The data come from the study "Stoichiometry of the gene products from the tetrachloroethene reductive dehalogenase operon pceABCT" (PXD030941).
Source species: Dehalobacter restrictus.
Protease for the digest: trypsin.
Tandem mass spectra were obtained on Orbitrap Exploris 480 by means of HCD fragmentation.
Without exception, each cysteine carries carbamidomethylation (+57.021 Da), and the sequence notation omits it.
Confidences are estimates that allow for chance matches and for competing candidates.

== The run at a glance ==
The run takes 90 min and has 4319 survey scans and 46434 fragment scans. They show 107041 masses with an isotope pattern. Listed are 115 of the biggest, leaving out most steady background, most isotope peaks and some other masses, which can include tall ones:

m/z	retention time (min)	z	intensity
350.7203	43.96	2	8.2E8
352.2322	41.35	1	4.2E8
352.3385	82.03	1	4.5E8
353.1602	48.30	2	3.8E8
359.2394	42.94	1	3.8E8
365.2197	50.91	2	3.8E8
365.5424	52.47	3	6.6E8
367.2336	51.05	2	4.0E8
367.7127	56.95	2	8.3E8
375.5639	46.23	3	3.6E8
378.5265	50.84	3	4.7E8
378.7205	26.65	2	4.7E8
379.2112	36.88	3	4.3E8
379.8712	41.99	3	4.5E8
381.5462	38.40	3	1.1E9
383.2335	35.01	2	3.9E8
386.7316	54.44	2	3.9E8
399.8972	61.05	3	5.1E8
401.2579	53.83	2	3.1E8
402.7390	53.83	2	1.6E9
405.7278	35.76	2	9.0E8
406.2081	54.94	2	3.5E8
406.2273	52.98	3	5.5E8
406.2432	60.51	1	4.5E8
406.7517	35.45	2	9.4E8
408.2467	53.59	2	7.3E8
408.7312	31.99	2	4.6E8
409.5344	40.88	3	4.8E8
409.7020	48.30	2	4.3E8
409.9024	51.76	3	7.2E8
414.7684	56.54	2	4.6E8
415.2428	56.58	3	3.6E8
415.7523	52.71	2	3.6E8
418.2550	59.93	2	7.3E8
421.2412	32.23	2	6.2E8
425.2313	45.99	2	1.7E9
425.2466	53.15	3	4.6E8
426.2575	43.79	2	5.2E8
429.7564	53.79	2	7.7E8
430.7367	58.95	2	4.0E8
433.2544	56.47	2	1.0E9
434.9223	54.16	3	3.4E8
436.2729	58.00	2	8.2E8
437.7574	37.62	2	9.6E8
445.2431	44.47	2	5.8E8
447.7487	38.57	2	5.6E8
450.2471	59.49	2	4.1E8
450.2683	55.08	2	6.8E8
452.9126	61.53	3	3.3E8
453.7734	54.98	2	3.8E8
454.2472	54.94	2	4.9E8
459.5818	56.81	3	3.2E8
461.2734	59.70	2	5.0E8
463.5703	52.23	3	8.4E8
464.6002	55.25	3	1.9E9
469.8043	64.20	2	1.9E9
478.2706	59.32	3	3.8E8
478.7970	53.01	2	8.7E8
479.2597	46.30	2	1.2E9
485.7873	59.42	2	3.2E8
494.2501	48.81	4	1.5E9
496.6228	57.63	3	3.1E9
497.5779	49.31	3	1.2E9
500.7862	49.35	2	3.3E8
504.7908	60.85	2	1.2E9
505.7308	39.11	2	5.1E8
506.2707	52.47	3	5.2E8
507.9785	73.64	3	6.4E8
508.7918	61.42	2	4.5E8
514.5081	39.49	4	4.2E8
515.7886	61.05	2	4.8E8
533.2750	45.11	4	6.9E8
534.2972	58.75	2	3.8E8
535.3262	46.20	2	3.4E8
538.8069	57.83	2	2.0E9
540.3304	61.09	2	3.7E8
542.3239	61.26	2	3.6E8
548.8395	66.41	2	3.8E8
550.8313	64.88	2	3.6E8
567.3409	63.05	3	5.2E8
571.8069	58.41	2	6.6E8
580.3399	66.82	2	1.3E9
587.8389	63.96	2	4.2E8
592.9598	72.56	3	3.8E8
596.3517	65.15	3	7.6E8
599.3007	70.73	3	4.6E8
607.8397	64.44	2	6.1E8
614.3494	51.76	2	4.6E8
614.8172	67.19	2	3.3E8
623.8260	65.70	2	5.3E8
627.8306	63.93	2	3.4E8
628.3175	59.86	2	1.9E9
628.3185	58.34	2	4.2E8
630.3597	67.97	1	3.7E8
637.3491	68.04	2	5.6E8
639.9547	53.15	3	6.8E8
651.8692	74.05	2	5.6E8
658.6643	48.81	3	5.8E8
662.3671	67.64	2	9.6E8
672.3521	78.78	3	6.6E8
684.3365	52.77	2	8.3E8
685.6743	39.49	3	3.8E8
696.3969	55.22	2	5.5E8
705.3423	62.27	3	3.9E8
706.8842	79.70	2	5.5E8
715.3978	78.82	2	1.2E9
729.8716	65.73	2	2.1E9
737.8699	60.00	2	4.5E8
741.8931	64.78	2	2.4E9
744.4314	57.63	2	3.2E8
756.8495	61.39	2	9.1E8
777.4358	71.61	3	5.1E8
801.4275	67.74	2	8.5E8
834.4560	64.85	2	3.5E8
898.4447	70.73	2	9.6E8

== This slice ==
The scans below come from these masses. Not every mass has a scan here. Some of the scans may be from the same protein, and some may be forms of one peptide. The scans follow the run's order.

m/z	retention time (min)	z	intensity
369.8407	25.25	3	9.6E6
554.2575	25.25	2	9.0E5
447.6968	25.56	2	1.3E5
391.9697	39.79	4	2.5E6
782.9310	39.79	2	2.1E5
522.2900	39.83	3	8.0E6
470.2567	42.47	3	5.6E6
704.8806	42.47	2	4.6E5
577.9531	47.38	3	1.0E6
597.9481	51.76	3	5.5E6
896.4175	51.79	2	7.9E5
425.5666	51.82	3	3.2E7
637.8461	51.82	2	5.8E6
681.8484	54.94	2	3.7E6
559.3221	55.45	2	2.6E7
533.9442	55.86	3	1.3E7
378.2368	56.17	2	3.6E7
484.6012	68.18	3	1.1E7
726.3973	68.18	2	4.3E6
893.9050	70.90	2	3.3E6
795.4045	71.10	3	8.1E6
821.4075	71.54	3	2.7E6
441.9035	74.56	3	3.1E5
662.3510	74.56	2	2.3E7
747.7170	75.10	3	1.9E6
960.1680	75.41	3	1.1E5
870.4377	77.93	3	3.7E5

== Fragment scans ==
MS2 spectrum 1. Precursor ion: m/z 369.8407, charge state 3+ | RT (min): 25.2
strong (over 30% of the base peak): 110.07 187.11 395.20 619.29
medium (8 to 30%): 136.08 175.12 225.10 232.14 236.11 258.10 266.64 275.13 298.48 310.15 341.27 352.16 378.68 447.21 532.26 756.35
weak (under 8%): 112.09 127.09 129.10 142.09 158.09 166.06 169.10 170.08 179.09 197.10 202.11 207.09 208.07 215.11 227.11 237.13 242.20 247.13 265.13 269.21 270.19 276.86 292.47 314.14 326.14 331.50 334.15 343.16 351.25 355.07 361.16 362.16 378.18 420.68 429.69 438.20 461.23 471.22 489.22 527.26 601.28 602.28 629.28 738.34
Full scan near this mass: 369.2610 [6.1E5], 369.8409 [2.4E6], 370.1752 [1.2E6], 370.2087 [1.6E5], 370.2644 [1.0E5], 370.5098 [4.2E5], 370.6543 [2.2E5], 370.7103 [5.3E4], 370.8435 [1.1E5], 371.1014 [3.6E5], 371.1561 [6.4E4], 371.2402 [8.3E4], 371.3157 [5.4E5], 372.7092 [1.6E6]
Suggested sequence: DVHHSHYGR (99%)
Peaks accounted for: y1 at 175.12, y2 at 232.14, y3 at 395.20, y4 at 532.26, y4++ at 266.64, y5 at 619.29, y5++ at 310.15, y6 at 756.35, y6++ at 378.68, y7++ at 447.21, y7+++ at 298.48, y8+++ at 331.50, b3 at 352.16, b4 at 489.22, y1-NH3 at 158.09, y2-NH3 at 215.11, y3-NH3 at 378.18, y5-H2O at 601.28, y6-H2O at 738.34, y7-H2O++ at 438.20, b3-H2O at 334.15, a2 at 187.11, a4 at 461.23, internal HS-CO at 197.10, internal HS-H2O at 207.09, internal HS at 225.10, internal VH at 237.13, internal HH-CO at 247.13, internal HH at 275.13, internal HHS at 362.16, immonium H at 110.07, immonium R-NH3 at 112.09, immonium Y at 136.08

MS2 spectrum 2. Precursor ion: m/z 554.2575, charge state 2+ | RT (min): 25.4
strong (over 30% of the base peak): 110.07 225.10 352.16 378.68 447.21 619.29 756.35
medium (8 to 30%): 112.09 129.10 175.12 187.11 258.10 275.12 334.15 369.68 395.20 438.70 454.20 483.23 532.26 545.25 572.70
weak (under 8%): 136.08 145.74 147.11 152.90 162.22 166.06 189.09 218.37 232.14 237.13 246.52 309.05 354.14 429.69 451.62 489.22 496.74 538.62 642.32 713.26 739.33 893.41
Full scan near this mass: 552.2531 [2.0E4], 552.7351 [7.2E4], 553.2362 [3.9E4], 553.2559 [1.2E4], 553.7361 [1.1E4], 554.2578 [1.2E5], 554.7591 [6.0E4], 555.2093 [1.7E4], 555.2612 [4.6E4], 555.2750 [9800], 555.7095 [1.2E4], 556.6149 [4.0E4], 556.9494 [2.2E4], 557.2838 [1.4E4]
The same neutral mass as scan 1, in a different charge state and at about the same time. The peaks in common include that scan's y1, y2, y3, y4, y5, y6, y6++ and y7++.
Suggested sequence: DVHHSHYGR (99%)
Peaks accounted for: y1 at 175.12, y2 at 232.14, y3 at 395.20, y4 at 532.26, y5 at 619.29, y6 at 756.35, y6++ at 378.68, y7 at 893.41, y7++ at 447.21, y8++ at 496.74, b3 at 352.16, b4 at 489.22, y6-H2O++ at 369.68, b3-H2O at 334.15, a2 at 187.11, precursor-H2O++ at 545.25, internal HS at 225.10, internal VH at 237.13, internal HH at 275.12, immonium H at 110.07, immonium R-NH3 at 112.09, immonium Y at 136.08

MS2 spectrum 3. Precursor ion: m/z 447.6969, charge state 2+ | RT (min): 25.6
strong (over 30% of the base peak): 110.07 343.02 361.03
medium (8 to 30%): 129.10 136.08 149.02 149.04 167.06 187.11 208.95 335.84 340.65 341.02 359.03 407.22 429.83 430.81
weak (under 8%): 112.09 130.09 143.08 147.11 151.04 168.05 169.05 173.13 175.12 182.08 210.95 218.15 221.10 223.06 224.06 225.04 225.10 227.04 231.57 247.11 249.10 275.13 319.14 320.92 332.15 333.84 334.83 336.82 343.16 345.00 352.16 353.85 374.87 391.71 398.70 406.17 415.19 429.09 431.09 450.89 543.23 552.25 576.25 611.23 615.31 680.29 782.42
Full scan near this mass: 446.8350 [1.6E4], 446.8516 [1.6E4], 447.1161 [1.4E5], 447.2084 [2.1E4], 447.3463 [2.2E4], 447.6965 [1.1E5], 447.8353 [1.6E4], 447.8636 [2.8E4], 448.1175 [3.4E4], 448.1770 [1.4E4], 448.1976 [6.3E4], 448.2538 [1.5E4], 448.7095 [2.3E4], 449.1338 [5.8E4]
Relative to scan 1, this peptide measures about 213.12 Da lighter. Recurring here: scan 1's b3. Shifted by that mass, divided by the ion's charge: scan 1's y3 to 182.08 (y1 here), y4 to 319.14 (y2 here), y5 to 406.17 (y3 here), y6 to 543.23 (y4 here), y7++ to 340.65 (y5++ here).
Suggested sequence: DVHHSHY (70%)
Peaks accounted for: y1 at 182.08, y2 at 319.14, y3 at 406.17, y4 at 543.23, y5 at 680.29, y5++ at 340.65, b3 at 352.16, b5 at 576.25, a2 at 187.11, immonium H at 110.07, immonium Y at 136.08

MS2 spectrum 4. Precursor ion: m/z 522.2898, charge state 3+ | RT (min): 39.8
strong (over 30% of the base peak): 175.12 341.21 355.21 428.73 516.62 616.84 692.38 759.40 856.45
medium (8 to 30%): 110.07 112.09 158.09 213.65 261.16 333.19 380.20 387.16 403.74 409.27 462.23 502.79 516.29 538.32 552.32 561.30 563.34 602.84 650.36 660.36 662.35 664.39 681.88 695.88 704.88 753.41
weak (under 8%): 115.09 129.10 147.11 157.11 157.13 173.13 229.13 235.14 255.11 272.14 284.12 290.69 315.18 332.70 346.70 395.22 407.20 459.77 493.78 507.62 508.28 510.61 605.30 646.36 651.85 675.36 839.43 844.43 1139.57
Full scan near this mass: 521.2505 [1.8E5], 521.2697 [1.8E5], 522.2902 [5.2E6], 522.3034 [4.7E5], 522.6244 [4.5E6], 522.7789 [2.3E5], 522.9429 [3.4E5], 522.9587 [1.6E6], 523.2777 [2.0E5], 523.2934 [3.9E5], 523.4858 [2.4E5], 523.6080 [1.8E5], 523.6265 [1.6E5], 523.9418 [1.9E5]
Suggested sequence: RLRPGEPPTVESAR (99%)
Peaks accounted for: y1 at 175.12, y3 at 333.19, y4 at 462.23, y5 at 561.30, y6 at 662.35, y7 at 759.40, y7++ at 380.20, y8 at 856.45, y8++ at 428.73, y11 at 1139.57, y13++ at 704.88, b3++ at 213.65, b5++ at 290.69, b6++ at 355.21, b7++ at 403.74, b9++ at 502.79, b10++ at 552.32, b11++ at 616.84, b12++ at 660.36, b13++ at 695.88, y1-H2O at 157.11, y1-NH3 at 158.09, y2-NH3 at 229.13, y3-H2O at 315.18, y8-NH3 at 839.43, b3-NH3 at 409.27, b5-NH3 at 563.34, b6-NH3 at 692.38, b6-NH3++ at 346.70, b7-NH3++ at 395.22, b9-H2O++ at 493.78, b12-NH3++ at 651.85, precursor-H2O+++ at 516.29, precursor-NH3+++ at 516.62, internal PGE at 284.12, immonium R-NH3 at 112.09

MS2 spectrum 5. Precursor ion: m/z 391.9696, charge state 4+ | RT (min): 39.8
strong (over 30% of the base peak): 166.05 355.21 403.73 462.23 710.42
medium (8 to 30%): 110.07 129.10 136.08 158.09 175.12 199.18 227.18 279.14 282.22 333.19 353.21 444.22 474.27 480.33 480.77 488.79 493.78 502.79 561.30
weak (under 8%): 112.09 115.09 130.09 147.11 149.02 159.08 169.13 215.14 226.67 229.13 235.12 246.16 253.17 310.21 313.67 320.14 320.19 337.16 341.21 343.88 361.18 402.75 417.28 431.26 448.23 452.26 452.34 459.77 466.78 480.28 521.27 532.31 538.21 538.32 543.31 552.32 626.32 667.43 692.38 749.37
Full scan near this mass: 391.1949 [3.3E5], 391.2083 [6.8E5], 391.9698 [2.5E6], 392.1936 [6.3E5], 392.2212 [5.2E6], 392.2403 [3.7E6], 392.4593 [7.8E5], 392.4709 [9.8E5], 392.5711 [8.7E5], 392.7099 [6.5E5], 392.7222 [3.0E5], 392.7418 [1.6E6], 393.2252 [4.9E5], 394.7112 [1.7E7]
Same neutral mass as scan 4, in a different charge state and at about the same time. Shared peaks include scan 4's b6++, b7++, b9++, b10++, y1, y3, y4 and y5.
Suggested sequence: RLRPGEPPTVESAR (99%)
Peaks accounted for: y1 at 175.12, y2 at 246.16, y3 at 333.19, y4 at 462.23, y5 at 561.30, b6++ at 355.21, b7++ at 403.73, b8++ at 452.26, b9++ at 502.79, b10++ at 552.32, y1-NH3 at 158.09, y2-NH3 at 229.13, y4-H2O at 444.22, b2-NH3 at 253.17, b6-NH3 at 692.38, b9-H2O++ at 493.78, b10-H2O++ at 543.31, immonium R-NH3 at 112.09

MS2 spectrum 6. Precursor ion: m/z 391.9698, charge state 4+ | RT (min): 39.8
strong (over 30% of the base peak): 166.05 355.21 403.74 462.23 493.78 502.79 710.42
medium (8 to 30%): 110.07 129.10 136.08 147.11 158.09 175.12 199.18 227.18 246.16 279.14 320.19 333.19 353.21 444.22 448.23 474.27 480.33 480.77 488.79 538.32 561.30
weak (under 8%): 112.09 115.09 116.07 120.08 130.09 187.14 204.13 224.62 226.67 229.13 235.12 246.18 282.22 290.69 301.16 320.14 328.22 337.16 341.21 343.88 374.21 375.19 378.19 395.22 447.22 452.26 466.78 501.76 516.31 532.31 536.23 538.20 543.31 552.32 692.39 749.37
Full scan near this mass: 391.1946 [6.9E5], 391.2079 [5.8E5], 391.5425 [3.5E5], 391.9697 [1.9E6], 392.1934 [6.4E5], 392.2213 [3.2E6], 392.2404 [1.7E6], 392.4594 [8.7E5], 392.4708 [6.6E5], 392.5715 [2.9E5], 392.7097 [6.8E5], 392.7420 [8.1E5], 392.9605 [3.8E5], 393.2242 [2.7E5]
The same precursor as scan 5 and at about the same time. Recurring here: scan 5's b8++, b9++, b10++, y1, y2, y3, y4 and y5.
Suggested sequence: RLRPGEPPTVESAR (99%)
Peaks accounted for: y1 at 175.12, y2 at 246.16, y3 at 333.19, y4 at 462.23, y5 at 561.30, b5++ at 290.69, b6++ at 355.21, b7++ at 403.74, b8++ at 452.26, b9++ at 502.79, b10++ at 552.32, y1-NH3 at 158.09, y2-NH3 at 229.13, y4-H2O at 444.22, b6-NH3 at 692.39, b7-NH3++ at 395.22, b9-H2O++ at 493.78, b10-H2O++ at 543.31, immonium R-NH3 at 112.09

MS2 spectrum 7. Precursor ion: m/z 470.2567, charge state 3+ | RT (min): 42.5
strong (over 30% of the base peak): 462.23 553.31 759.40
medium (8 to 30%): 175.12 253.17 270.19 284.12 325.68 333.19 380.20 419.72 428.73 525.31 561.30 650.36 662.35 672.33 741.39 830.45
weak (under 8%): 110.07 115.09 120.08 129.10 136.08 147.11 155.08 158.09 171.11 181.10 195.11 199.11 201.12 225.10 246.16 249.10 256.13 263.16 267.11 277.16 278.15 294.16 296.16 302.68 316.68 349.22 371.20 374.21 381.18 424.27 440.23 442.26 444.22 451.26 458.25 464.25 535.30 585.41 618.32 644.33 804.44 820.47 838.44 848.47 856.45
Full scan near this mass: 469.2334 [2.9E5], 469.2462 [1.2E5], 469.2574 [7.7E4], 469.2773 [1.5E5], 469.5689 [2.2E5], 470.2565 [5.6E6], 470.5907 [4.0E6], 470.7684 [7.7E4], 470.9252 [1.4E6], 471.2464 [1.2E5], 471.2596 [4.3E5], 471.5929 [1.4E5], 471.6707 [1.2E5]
Relative to scan 4, the neutral mass is about 156.10 Da lighter. Recurring here: that scan's y3, y4, y5, y6, y7, y7++, y8 and y8++. Shifted by that mass, divided by the ion's charge: that scan's b6++ to 277.16 (b5++ here), b7++ to 325.68 (b6++ here).
Suggested sequence: LRPGEPPTVESAR (99%)
Peaks accounted for: y1 at 175.12, y2 at 246.16, y3 at 333.19, y4 at 462.23, y5 at 561.30, y6 at 662.35, y7 at 759.40, y7++ at 380.20, y8 at 856.45, y8++ at 428.73, b2 at 270.19, b4 at 424.27, b5 at 553.31, b5++ at 277.16, b6 at 650.36, b6++ at 325.68, b7++ at 374.21, b8 at 848.47, y1-NH3 at 158.09, y4-H2O at 444.22, y6-H2O at 644.33, y7-H2O at 741.39, y7-H2O++ at 371.20, y8-H2O at 838.44, y8-H2O++ at 419.72, b2-NH3 at 253.17, b5-H2O at 535.30, b6-H2O++ at 316.68, b8-H2O at 830.45, a5 at 525.31, a8 at 820.47, precursor-H2O+++ at 464.25, internal PG at 155.08, internal PT-CO at 171.11, internal PT-H2O at 181.10, internal PP at 195.11, internal PT at 199.11, internal TV at 201.12, internal PPT-H2O at 278.15, internal PGE at 284.12, internal PPT at 296.16, internal PGEP at 381.18, internal RPGE at 440.23

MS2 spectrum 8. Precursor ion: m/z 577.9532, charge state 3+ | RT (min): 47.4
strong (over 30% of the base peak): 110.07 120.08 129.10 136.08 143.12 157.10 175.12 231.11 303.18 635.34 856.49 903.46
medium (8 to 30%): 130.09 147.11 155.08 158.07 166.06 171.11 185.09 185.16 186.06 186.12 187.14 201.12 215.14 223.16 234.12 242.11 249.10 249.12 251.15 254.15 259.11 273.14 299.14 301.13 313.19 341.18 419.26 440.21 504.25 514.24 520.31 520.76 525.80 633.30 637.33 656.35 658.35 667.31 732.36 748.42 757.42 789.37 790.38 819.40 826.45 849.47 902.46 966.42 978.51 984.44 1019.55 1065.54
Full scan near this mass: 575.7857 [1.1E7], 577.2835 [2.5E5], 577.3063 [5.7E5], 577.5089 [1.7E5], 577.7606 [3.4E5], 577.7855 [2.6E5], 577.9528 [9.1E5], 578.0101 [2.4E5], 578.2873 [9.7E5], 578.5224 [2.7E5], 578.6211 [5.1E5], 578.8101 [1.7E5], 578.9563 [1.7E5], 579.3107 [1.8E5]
Suggested sequence: SPGVYYSETIDTSGKK (99%)
Peaks accounted for: y1 at 147.11, y4 at 419.26, y5 at 520.31, y6 at 635.34, y7 at 748.42, y8 at 849.47, y9 at 978.51, y10 at 1065.54, b2 at 185.09, b3 at 242.11, b4 at 341.18, b5 at 504.25, b6 at 667.31, y1-H2O at 129.10, y1-NH3 at 130.09, b9-H2O at 966.42, a2 at 157.10, a4 at 313.19, internal PGV at 254.15, immonium Y at 136.08

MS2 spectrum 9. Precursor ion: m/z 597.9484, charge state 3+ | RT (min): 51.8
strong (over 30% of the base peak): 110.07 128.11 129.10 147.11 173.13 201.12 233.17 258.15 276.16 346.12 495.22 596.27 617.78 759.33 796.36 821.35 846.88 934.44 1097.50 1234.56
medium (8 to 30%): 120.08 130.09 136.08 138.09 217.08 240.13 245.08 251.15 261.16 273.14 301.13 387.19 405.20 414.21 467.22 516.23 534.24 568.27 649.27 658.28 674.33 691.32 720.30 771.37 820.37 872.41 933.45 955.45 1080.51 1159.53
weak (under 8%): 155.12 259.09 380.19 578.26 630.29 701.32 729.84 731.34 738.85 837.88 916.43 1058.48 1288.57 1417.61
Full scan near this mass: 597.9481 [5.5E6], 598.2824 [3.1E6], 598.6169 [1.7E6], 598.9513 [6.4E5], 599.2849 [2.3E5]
Suggested sequence: VTDEIHYLTADEEEK (99%)
Peaks accounted for: y1 at 147.11, y2 at 276.16, y3 at 405.20, y4 at 534.24, y5 at 649.27, y6 at 720.30, y7 at 821.35, y8 at 934.44, y9 at 1097.50, y10 at 1234.56, y10++ at 617.78, y11++ at 674.33, y12++ at 738.85, y13++ at 796.36, y14++ at 846.88, b2 at 201.12, y1-H2O at 129.10, y1-NH3 at 130.09, y2-H2O at 258.15, y3-H2O at 387.19, y4-H2O at 516.23, y8-H2O at 916.43, y12-H2O++ at 729.84, y14-H2O++ at 837.88, a2 at 173.13, internal TD at 217.08, internal DE at 245.08, internal IH at 251.15, internal EE at 259.09, internal HY-CO at 273.14, internal HY at 301.13, internal TDE at 346.12, internal EIH at 380.19, internal IHY at 414.21, internal DEIH at 495.22, immonium H at 110.07, immonium Y at 136.08

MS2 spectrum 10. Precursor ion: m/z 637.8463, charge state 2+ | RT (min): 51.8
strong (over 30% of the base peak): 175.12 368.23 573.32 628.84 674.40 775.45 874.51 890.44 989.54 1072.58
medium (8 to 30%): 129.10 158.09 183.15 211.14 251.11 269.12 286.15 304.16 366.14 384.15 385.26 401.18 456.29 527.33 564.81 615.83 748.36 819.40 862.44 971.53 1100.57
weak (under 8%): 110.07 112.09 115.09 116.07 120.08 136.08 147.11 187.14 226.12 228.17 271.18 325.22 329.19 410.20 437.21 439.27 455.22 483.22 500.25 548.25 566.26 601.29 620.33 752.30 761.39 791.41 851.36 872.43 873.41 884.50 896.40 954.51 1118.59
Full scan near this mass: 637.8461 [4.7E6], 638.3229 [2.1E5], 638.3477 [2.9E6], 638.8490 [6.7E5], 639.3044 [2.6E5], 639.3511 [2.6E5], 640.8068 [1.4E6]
Suggested sequence: ERDVTFAAPLR (99%)
Peaks accounted for: y1 at 175.12, y3 at 385.26, y4 at 456.29, y5 at 527.33, y6 at 674.40, y7 at 775.45, y8 at 874.51, y9 at 989.54, y10++ at 573.32, b2 at 286.15, b3 at 401.18, b4 at 500.25, b5 at 601.29, b6 at 748.36, b7 at 819.40, b7++ at 410.20, b8 at 890.44, b10 at 1100.57, y1-NH3 at 158.09, y2-NH3 at 271.18, y3-NH3 at 368.23, y4-NH3 at 439.27, y9-H2O at 971.53, y10-NH3++ at 564.81, b2-NH3 at 269.12, b3-NH3 at 384.15, b4-NH3 at 483.22, b8-H2O at 872.43, b8-NH3 at 873.41, a7 at 791.41, a8 at 862.44, a10 at 1072.58, precursor-H2O++ at 628.84, internal PL-CO at 183.15, internal PL at 211.14, immonium R-NH3 at 112.09, immonium F at 120.08

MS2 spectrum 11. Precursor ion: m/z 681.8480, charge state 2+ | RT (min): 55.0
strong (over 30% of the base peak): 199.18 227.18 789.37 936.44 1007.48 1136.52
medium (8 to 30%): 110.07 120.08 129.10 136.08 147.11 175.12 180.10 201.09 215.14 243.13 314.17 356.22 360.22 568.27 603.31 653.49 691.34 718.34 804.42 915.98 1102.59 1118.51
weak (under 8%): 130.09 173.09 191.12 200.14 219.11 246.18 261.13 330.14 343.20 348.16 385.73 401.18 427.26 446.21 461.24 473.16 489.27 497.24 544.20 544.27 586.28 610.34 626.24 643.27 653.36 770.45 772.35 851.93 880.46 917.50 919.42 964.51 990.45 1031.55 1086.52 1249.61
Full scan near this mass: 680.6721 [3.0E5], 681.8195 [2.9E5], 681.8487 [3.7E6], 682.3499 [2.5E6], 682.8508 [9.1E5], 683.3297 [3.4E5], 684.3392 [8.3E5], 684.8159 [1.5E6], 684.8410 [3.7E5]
Suggested sequence: ILEAFADNENVK (99%)
Peaks accounted for: y1 at 147.11, y2 at 246.18, y3 at 360.22, y4 at 489.27, y5 at 603.31, y6 at 718.34, y7 at 789.37, y8 at 936.44, y9 at 1007.48, y10 at 1136.52, y11 at 1249.61, b2 at 227.18, b3 at 356.22, b4 at 427.26, y1-H2O at 129.10, y1-NH3 at 130.09, y3-NH3 at 343.20, y5-NH3 at 586.28, y7-NH3 at 772.35, y8-NH3 at 919.42, y9-NH3 at 990.45, y10-H2O at 1118.51, a2 at 199.18, internal EA-CO at 173.09, internal AF-CO at 191.12, internal EA at 201.09, internal LE-CO at 215.14, internal AF at 219.11, internal LE at 243.13, internal LEA at 314.17, internal EAF-H2O at 330.14, internal EAF at 348.16, internal LEAF at 461.24, internal DNEN at 473.16, immonium F at 120.08

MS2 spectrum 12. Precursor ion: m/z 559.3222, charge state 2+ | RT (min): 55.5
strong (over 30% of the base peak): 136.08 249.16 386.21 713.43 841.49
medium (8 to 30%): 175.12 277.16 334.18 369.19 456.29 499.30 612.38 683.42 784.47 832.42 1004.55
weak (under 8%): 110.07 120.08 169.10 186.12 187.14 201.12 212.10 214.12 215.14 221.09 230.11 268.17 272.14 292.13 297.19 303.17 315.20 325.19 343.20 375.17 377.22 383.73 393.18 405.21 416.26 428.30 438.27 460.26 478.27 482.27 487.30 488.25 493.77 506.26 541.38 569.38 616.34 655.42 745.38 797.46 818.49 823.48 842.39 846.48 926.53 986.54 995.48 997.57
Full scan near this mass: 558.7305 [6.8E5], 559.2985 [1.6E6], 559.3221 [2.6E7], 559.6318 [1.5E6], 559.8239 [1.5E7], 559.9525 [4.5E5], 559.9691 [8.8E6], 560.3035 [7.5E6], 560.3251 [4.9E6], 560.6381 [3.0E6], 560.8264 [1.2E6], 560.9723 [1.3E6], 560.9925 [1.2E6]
Suggested sequence: LYGATIIPNR (99%)
Peaks accounted for: y1 at 175.12, y3 at 386.21, y4 at 499.30, y5 at 612.38, y6 at 713.43, y7 at 784.47, y8 at 841.49, y9 at 1004.55, b2 at 277.16, b3 at 334.18, b4 at 405.21, b5 at 506.26, y2-NH3 at 272.14, y3-NH3 at 369.19, y4-NH3 at 482.27, y7-H2O++ at 383.73, y8-H2O at 823.48, y9-H2O at 986.54, y9-H2O++ at 493.77, b5-H2O at 488.25, a2 at 249.16, a4 at 377.22, a5 at 478.27, internal TI-CO at 187.14, internal PN at 212.10, internal TI at 215.14, internal YG at 221.09, internal GAT at 230.11, internal YGA at 292.13, internal IPN at 325.19, internal GATI at 343.20, internal YGAT at 393.18, internal IIPN at 438.27, immonium Y at 136.08
Likely interfering peptide: RISVINYSEEALQR (3+, m/z 559.97): y2 at 303.17, y3 at 416.26, b4 at 456.29, y4 at 487.30, b5 at 569.38, y5 at 616.34, b6 at 683.42, y6 at 745.38, y7 at 832.42, b7 at 846.48, y8 at 995.48

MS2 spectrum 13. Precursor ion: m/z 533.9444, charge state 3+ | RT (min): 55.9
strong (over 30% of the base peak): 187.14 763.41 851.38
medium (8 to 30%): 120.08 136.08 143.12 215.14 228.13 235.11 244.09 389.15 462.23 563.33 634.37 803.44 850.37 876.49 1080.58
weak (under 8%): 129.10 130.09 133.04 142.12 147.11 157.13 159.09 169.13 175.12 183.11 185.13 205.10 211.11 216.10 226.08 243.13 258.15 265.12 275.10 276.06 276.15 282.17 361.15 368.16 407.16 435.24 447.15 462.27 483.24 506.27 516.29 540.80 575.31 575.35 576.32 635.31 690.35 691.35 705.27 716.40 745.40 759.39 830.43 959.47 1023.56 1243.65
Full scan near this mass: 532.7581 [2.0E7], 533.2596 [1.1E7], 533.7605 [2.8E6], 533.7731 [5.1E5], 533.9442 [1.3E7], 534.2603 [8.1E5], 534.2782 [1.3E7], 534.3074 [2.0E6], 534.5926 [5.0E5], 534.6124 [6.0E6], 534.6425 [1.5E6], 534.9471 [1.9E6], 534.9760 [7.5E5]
Suggested sequence: INEYGFIEAPYRK (99%)
Peaks accounted for: y1 at 147.11, y4 at 563.33, y4++ at 282.17, y5 at 634.37, y6 at 763.41, y7 at 876.49, y8 at 1023.56, y9 at 1080.58, y9++ at 540.80, y10 at 1243.65, b2 at 228.13, y1-H2O at 129.10, y1-NH3 at 130.09, y6-H2O at 745.40, b2-NH3 at 211.11, internal YGF at 368.16, internal NEY at 407.16, immonium F at 120.08, immonium Y at 136.08
Likely interfering peptide: IAAEGTVEAYIHGGGR (3+, m/z 534.27): y1 at 175.12, b2 at 185.13, y5 at 483.24, y7 at 759.39, y8 at 830.43, y9 at 959.47

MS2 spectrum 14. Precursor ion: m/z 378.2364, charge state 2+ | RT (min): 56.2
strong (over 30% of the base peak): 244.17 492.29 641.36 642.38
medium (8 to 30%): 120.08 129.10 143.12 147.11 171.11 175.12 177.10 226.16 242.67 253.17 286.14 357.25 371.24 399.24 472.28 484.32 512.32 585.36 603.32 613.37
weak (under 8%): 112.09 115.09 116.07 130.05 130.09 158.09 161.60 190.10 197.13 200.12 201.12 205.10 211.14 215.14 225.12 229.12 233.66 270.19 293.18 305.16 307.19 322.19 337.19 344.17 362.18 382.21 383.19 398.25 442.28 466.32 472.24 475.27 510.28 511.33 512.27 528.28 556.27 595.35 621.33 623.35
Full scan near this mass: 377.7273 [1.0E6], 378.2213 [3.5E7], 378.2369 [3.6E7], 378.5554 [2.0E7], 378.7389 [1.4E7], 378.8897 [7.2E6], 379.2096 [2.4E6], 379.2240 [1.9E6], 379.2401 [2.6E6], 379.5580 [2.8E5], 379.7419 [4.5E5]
Suggested sequence: LGLDIPK (98%)
Peaks accounted for: y1 at 147.11, y2 at 244.17, y3 at 357.25, y4 at 472.28, y5 at 585.36, y5++ at 293.18, y6 at 642.38, b2 at 171.11, y1-H2O at 129.10, y1-NH3 at 130.09, y2-H2O at 226.16, a2 at 143.12, internal GLD at 286.14
Likely interfering peptide: LRELELGFR (3+, m/z 378.22): y1 at 175.12, b2 at 270.19, y2 at 322.19, b3 at 399.24, y4 at 492.29, b4 at 512.32, y5 at 621.33, b5 at 641.36

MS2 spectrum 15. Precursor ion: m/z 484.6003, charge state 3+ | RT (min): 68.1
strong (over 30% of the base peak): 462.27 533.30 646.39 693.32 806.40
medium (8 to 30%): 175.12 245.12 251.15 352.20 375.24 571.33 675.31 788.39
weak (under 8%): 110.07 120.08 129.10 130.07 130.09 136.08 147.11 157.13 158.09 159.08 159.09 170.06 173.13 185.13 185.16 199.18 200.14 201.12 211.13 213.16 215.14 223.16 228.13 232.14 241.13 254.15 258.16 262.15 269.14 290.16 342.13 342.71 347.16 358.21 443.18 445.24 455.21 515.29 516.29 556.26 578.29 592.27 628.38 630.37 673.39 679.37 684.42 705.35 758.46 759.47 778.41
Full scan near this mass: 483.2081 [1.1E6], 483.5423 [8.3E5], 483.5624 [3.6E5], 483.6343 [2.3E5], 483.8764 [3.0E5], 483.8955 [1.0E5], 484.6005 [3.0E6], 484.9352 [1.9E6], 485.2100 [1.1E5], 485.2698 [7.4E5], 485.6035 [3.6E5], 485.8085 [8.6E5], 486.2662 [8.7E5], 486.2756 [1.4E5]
Suggested sequence: HLTPEDIIASISR (99%)
Peaks accounted for: y1 at 175.12, y2 at 262.15, y3 at 375.24, y4 at 462.27, y5 at 533.30, y6 at 646.39, y7 at 759.47, b2 at 251.15, b3 at 352.20, b5 at 578.29, b6 at 693.32, b6++ at 347.16, b7 at 806.40, y1-NH3 at 158.09, y2-NH3 at 245.12, y3-NH3 at 358.21, y4-NH3 at 445.24, y5-H2O at 515.29, y6-H2O at 628.38, b6-H2O at 675.31, b7-H2O at 788.39, a2 at 223.16, a7 at 778.41, internal IA-CO at 157.13, internal AS at 159.08, internal SI-CO at 173.13, internal IA at 185.13, internal SI at 201.12, internal LT at 215.14, internal PED at 342.13, internal TPED at 443.18, internal PEDI at 455.21, immonium H at 110.07

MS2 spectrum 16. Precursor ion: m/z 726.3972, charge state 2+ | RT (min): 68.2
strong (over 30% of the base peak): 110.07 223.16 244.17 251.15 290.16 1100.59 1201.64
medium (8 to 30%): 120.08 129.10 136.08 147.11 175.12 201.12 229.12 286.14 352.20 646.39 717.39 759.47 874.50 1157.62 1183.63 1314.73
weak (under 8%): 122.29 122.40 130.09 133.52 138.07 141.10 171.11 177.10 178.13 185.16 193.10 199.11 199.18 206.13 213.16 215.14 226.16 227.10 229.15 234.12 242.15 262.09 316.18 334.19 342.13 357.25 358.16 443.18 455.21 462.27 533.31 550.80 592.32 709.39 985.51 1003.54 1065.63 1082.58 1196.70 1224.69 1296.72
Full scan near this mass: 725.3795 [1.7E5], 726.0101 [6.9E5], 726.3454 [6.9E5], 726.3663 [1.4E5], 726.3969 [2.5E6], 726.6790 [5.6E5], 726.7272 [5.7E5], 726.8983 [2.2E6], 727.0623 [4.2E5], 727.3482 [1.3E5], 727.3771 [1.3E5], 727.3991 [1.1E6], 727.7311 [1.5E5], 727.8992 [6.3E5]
The same neutral mass as scan 15, in a different charge state and at about the same time. Shared peaks include scan 15's b2, b3, y1, y4, y5, y6 and y7.
Suggested sequence: HLTPEDIIASISR (99%)
Peaks accounted for: y1 at 175.12, y4 at 462.27, y5 at 533.31, y6 at 646.39, y7 at 759.47, y8 at 874.50, y9 at 1003.54, y10 at 1100.59, y10++ at 550.80, y11 at 1201.64, y12 at 1314.73, b2 at 251.15, b3 at 352.20, y10-H2O at 1082.58, y11-H2O at 1183.63, y11-H2O++ at 592.32, y12-H2O at 1296.72, b3-H2O at 334.19, a2 at 223.16, precursor-H2O++ at 717.39, internal TP-CO at 171.11, internal TP at 199.11, internal SI at 201.12, internal LT at 215.14, internal PE at 227.10, internal DI at 229.12, internal PED at 342.13, internal EDI at 358.16, internal TPED at 443.18, internal PEDI at 455.21, immonium H at 110.07

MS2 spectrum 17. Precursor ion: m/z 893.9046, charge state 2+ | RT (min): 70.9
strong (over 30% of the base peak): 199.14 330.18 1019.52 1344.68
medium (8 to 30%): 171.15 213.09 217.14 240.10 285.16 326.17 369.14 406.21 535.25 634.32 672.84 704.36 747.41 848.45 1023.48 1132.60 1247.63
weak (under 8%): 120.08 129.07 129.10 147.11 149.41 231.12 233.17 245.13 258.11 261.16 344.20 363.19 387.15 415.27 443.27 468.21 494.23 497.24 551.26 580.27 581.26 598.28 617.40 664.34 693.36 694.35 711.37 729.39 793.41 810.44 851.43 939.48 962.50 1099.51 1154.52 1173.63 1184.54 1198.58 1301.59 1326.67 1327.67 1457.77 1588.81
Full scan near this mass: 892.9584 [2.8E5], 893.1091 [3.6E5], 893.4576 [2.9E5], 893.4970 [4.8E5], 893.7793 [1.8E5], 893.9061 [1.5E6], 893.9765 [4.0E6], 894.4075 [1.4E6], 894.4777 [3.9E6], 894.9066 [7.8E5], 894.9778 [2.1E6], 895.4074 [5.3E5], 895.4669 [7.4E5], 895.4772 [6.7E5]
Suggested sequence: EQEVFMGDFPLMTDK (90%)
Peaks accounted for: y1 at 147.11, y3 at 363.19, y4 at 494.23, y6 at 704.36, y7 at 851.43, y9 at 1023.48, y10 at 1154.52, y11 at 1301.59, b2 at 258.11, b3 at 387.15, y1-H2O at 129.10, b2-H2O at 240.10, b3-H2O at 369.14, b4-H2O at 468.21, immonium F at 120.08
Likely interfering peptide: VVMLPDIGNTIVECVK (2+, m/z 893.98): b2 at 199.14, b3 at 330.18, y3 at 406.21, b4 at 443.27, y4 at 535.25, y5 at 634.32, y6 at 747.41, y7 at 848.45, y8 at 962.50, y9 at 1019.52, y10 at 1132.60, y11 at 1247.63, y12 at 1344.68, y13 at 1457.77, y14 at 1588.81

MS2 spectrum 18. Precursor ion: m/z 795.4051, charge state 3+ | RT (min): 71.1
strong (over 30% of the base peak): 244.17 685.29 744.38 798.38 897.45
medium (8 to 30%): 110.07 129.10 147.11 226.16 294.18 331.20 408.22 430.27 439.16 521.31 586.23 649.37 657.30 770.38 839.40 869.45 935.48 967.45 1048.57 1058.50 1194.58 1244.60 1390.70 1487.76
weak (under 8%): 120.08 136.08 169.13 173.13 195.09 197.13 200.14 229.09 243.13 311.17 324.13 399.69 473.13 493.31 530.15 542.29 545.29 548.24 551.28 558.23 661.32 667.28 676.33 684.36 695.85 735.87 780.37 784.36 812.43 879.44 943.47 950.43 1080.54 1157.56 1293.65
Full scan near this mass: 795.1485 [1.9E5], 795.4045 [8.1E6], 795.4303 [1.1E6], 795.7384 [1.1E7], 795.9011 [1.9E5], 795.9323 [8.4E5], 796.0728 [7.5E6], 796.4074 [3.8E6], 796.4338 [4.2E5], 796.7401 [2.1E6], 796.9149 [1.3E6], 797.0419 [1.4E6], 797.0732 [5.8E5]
Suggested sequence: HGEDFVLVPPVNIQYMDVSPK (99%)
Peaks accounted for: y1 at 147.11, y2 at 244.17, y3 at 331.20, y4 at 430.27, y5 at 545.29, y6 at 676.33, y7 at 839.40, y8 at 967.45, y9 at 1080.54, y10 at 1194.58, y11 at 1293.65, y12 at 1390.70, y12++ at 695.85, y13 at 1487.76, y13++ at 744.38, b2 at 195.09, b3 at 324.13, b4 at 439.16, b5 at 586.23, b6 at 685.29, b7 at 798.38, b7++ at 399.69, b8 at 897.45, y1-H2O at 129.10, y2-H2O at 226.16, y8-NH3 at 950.43, y13-NH3++ at 735.87, b6-H2O at 667.28, b7-H2O at 780.37, b8-H2O at 879.44, a5 at 558.23, a6 at 657.30, a7 at 770.38, a8 at 869.45, internal VP-CO at 169.13, internal VP at 197.13, internal VPP at 294.18, internal PVN at 311.17, internal PPVN at 408.22, internal PPVNI at 521.31, internal PPVNIQ at 649.37, immonium H at 110.07, immonium F at 120.08, immonium Y at 136.08
Likely interfering peptide: TVNNIIGDVLFQEK (2+, m/z 795.43): b5 at 542.29, y4 at 551.28, y8 at 935.48, y9 at 1048.57

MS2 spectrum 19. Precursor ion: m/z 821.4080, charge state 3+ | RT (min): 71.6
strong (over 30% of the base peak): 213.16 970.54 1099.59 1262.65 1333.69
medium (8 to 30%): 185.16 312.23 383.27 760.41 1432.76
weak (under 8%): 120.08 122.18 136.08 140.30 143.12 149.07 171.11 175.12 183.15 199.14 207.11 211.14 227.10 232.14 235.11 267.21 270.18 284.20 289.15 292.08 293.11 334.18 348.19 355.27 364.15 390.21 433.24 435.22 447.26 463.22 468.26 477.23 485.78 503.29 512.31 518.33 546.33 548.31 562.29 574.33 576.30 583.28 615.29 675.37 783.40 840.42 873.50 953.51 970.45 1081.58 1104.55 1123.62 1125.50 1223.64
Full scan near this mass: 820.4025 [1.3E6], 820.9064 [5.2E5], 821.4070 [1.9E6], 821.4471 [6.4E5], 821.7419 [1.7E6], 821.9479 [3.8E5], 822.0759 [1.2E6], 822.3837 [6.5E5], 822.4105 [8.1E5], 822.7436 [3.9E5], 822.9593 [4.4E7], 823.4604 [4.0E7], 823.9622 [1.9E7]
Suggested sequence: MCPIETPEGPNIGLIGSLSTYGR (90%)
Peaks accounted for: y1 at 175.12, y2 at 232.14, y5 at 583.28, y7 at 783.40, y8 at 840.42, y9 at 953.51, y11 at 1123.62, b2 at 292.08, immonium Y at 136.08

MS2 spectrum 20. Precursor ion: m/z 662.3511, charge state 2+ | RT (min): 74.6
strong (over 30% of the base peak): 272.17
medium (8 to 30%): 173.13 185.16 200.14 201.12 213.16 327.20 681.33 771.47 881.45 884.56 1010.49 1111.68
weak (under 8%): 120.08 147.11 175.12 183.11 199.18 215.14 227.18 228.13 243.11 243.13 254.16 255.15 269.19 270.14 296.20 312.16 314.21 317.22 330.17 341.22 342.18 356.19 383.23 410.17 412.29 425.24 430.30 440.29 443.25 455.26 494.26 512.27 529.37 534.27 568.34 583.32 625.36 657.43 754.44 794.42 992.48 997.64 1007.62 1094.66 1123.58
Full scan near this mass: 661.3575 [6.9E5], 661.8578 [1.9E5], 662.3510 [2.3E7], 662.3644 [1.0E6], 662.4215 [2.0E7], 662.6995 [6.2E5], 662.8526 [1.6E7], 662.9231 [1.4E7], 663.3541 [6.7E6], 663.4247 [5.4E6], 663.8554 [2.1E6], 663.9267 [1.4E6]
Suggested sequence: SLLESLFFDPR (99%)
Peaks accounted for: y1 at 175.12, y2 at 272.17, y4 at 534.27, y5 at 681.33, y6 at 794.42, y7 at 881.45, y8 at 1010.49, y9 at 1123.58, b2 at 201.12, b3 at 314.21, b4 at 443.25, y2-H2O at 254.16, y2-NH3 at 255.15, y8-H2O at 992.48, b2-H2O at 183.11, b3-H2O at 296.20, b4-H2O at 425.24, b5-H2O at 512.27, b6-H2O at 625.36, a2 at 173.13, internal LL-CO at 199.18, internal LE-CO at 215.14, internal LL at 227.18, internal LE at 243.13, internal LES-H2O at 312.16, internal LES at 330.17, internal FFD at 410.17, immonium F at 120.08

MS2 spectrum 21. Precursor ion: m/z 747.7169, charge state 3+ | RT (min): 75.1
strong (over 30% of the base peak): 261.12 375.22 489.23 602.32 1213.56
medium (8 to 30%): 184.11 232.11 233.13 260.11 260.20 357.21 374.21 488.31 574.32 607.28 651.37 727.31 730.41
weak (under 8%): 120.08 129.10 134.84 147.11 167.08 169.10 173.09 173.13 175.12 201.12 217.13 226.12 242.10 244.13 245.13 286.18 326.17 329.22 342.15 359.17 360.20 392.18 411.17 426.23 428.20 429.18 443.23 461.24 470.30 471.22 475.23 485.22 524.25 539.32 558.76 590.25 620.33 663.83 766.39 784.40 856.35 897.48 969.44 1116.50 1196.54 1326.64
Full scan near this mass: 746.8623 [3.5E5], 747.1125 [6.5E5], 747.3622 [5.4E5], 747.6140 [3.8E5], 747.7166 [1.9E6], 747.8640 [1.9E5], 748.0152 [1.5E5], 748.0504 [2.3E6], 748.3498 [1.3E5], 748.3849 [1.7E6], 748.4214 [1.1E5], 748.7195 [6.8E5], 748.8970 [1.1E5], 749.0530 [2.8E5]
Suggested sequence: QMVSIATALIPFLEHDDANR (99%)
Peaks accounted for: y1 at 175.12, y3 at 360.20, y4 at 475.23, y5 at 590.25, y6 at 727.31, y7 at 856.35, y8 at 969.44, y8++ at 485.22, y9 at 1116.50, y9++ at 558.76, y10 at 1213.56, y10++ at 607.28, y11 at 1326.64, y11++ at 663.83, b2 at 260.11, b3 at 359.17, y10-NH3 at 1196.54, b2-H2O at 242.10, b3-NH3 at 342.15, b4-H2O at 428.20, b4-NH3 at 429.18, b8-H2O at 784.40, b9-H2O at 897.48, a2 at 232.11, internal ATA-H2O at 226.12, internal ATA at 244.13, internal IAT at 286.18, internal IATA at 357.21, immonium F at 120.08

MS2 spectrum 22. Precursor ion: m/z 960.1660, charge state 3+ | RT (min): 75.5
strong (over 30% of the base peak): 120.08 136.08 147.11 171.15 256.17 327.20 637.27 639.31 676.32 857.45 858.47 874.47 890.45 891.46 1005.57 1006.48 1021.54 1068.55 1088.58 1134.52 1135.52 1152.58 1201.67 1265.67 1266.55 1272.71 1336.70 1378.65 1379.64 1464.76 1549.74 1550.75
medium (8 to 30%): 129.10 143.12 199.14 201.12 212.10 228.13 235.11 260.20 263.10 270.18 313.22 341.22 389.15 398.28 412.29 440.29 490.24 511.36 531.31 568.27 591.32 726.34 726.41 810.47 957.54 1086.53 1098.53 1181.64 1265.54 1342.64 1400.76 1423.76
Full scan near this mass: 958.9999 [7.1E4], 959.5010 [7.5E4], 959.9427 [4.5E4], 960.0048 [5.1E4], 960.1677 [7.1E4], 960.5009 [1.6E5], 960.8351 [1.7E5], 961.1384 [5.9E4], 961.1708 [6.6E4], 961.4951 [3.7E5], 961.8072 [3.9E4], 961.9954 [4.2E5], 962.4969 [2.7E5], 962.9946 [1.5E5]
Suggested sequence: LREVLDMPNLIEIQQNSYEWFLK (90%)
Peaks accounted for: y1 at 147.11, y2 at 260.20, y8 at 1086.53, y10 at 1342.64, b6 at 726.41, b7 at 857.45, b9 at 1068.55, b10 at 1181.64, b10++ at 591.32, b12 at 1423.76, y1-H2O at 129.10, immonium F at 120.08, immonium Y at 136.08
Likely interfering peptide: VVGLGILMEDTLWNNSR (2+, m/z 959.00): b2 at 199.14, b3 at 256.17, y4 at 490.24, y5 at 676.32, y7 at 890.45, y9 at 1134.52, y11 at 1378.65

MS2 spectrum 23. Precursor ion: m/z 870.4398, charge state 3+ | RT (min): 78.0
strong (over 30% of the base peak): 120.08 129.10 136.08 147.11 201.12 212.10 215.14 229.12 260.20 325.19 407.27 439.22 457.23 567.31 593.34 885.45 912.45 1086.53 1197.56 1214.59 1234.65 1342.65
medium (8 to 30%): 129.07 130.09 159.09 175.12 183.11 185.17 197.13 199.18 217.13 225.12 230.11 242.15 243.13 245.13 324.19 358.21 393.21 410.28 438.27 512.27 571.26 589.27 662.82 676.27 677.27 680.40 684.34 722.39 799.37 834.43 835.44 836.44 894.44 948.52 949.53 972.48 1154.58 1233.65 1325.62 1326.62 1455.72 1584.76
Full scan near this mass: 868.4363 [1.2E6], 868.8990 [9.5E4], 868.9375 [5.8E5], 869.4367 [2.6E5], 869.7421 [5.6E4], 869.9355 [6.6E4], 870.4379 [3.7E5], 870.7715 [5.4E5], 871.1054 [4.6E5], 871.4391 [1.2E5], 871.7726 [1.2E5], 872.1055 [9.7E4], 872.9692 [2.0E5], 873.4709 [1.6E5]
Against scan 22, the neutral mass is about 269.18 Da lighter. Shared peaks include that scan's y1, y2, y8 and y10. Shifted by that mass: scan 22's b6 to 457.23 (b4 here), b9 to 799.37 (b7 here), b10 to 912.45 (b8 here), b12 to 1154.58 (b10 here).
Suggested sequence: EVLDMPNLIEIQQNSYEWFLK (99%)
Peaks accounted for: y1 at 147.11, y2 at 260.20, y3 at 407.27, y4 at 593.34, y5 at 722.39, y6 at 885.45, y7 at 972.48, y8 at 1086.53, y9 at 1214.59, y10 at 1342.65, y11 at 1455.72, y12 at 1584.76, b2 at 229.12, b4 at 457.23, b7 at 799.37, b8 at 912.45, b10 at 1154.58, y1-H2O at 129.10, y1-NH3 at 130.09, y9-NH3 at 1197.56, y10-NH3 at 1325.62, y10-H2O++ at 662.82, b3-H2O at 324.19, b4-H2O at 439.22, b8-H2O at 894.44, a2 at 201.12, internal PN at 212.10, internal IE-CO at 215.14, internal IE-H2O at 225.12, internal IQ at 242.15, internal IE at 243.13, internal PNL at 325.19, internal PNLI at 438.27, internal PNLIE at 567.31, internal PNLIEI at 680.40, immonium F at 120.08, immonium Y at 136.08, immonium W at 159.09, y10-NH3 iso1 at 1326.62

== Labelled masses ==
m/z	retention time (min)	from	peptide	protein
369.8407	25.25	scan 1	DVHHSHYGR	rpoB
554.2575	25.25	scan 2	DVHHSHYGR	rpoB
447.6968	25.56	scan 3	DVHHSHY (uncertain)	rpoB, if the peptide is right
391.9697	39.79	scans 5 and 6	RLRPGEPPTVESAR	rpoB
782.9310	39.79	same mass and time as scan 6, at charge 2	RLRPGEPPTVESAR	rpoB
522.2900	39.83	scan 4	RLRPGEPPTVESAR	rpoB
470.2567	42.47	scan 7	LRPGEPPTVESAR	rpoB
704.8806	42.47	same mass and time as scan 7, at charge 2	LRPGEPPTVESAR	rpoB
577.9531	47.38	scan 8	SPGVYYSETIDTSGKK	rpoB
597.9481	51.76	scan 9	VTDEIHYLTADEEEK	rpoB
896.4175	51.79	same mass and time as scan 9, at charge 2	VTDEIHYLTADEEEK	rpoB
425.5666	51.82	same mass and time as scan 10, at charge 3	ERDVTFAAPLR	rpoB
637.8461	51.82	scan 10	ERDVTFAAPLR	rpoB
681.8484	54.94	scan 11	ILEAFADNENVK	rpoB
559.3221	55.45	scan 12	LYGATIIPNR	rpoB
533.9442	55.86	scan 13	INEYGFIEAPYRK	rpoB
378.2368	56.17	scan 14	LGLDIPK	rpoB
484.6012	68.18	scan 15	HLTPEDIIASISR	rpoB
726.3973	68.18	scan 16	HLTPEDIIASISR	rpoB
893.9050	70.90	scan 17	EQEVFMGDFPLMTDK	rpoB
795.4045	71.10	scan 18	HGEDFVLVPPVNIQYMDVSPK	rpoB
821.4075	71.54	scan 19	MCPIETPEGPNIGLIGSLSTYGR	rpoB
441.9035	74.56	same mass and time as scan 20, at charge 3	SLLESLFFDPR	rpoB
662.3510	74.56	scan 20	SLLESLFFDPR	rpoB
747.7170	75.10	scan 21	QMVSIATALIPFLEHDDANR	rpoB
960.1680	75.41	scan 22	LREVLDMPNLIEIQQNSYEWFLK	rpoB
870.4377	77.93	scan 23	EVLDMPNLIEIQQNSYEWFLK	rpoB

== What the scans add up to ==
- Scans 1, 2, 4, 5, 6, 7, 8, 9, 10, 11, 12, 13, 14, 15, 16, 17, 18, 19, 20, 21, 22 and 23: 18 peptides of DNA-directed RNA polymerase subunit beta (rpoB, A0A857DHC9). These scans cover residues 18-40, 81-91, 106-120, 139-164, 205-216, 237-261, 277-283, 287-299, 417-461, 467-481 and 506-546 of its 1146 residues. Scan 3 may belong here too.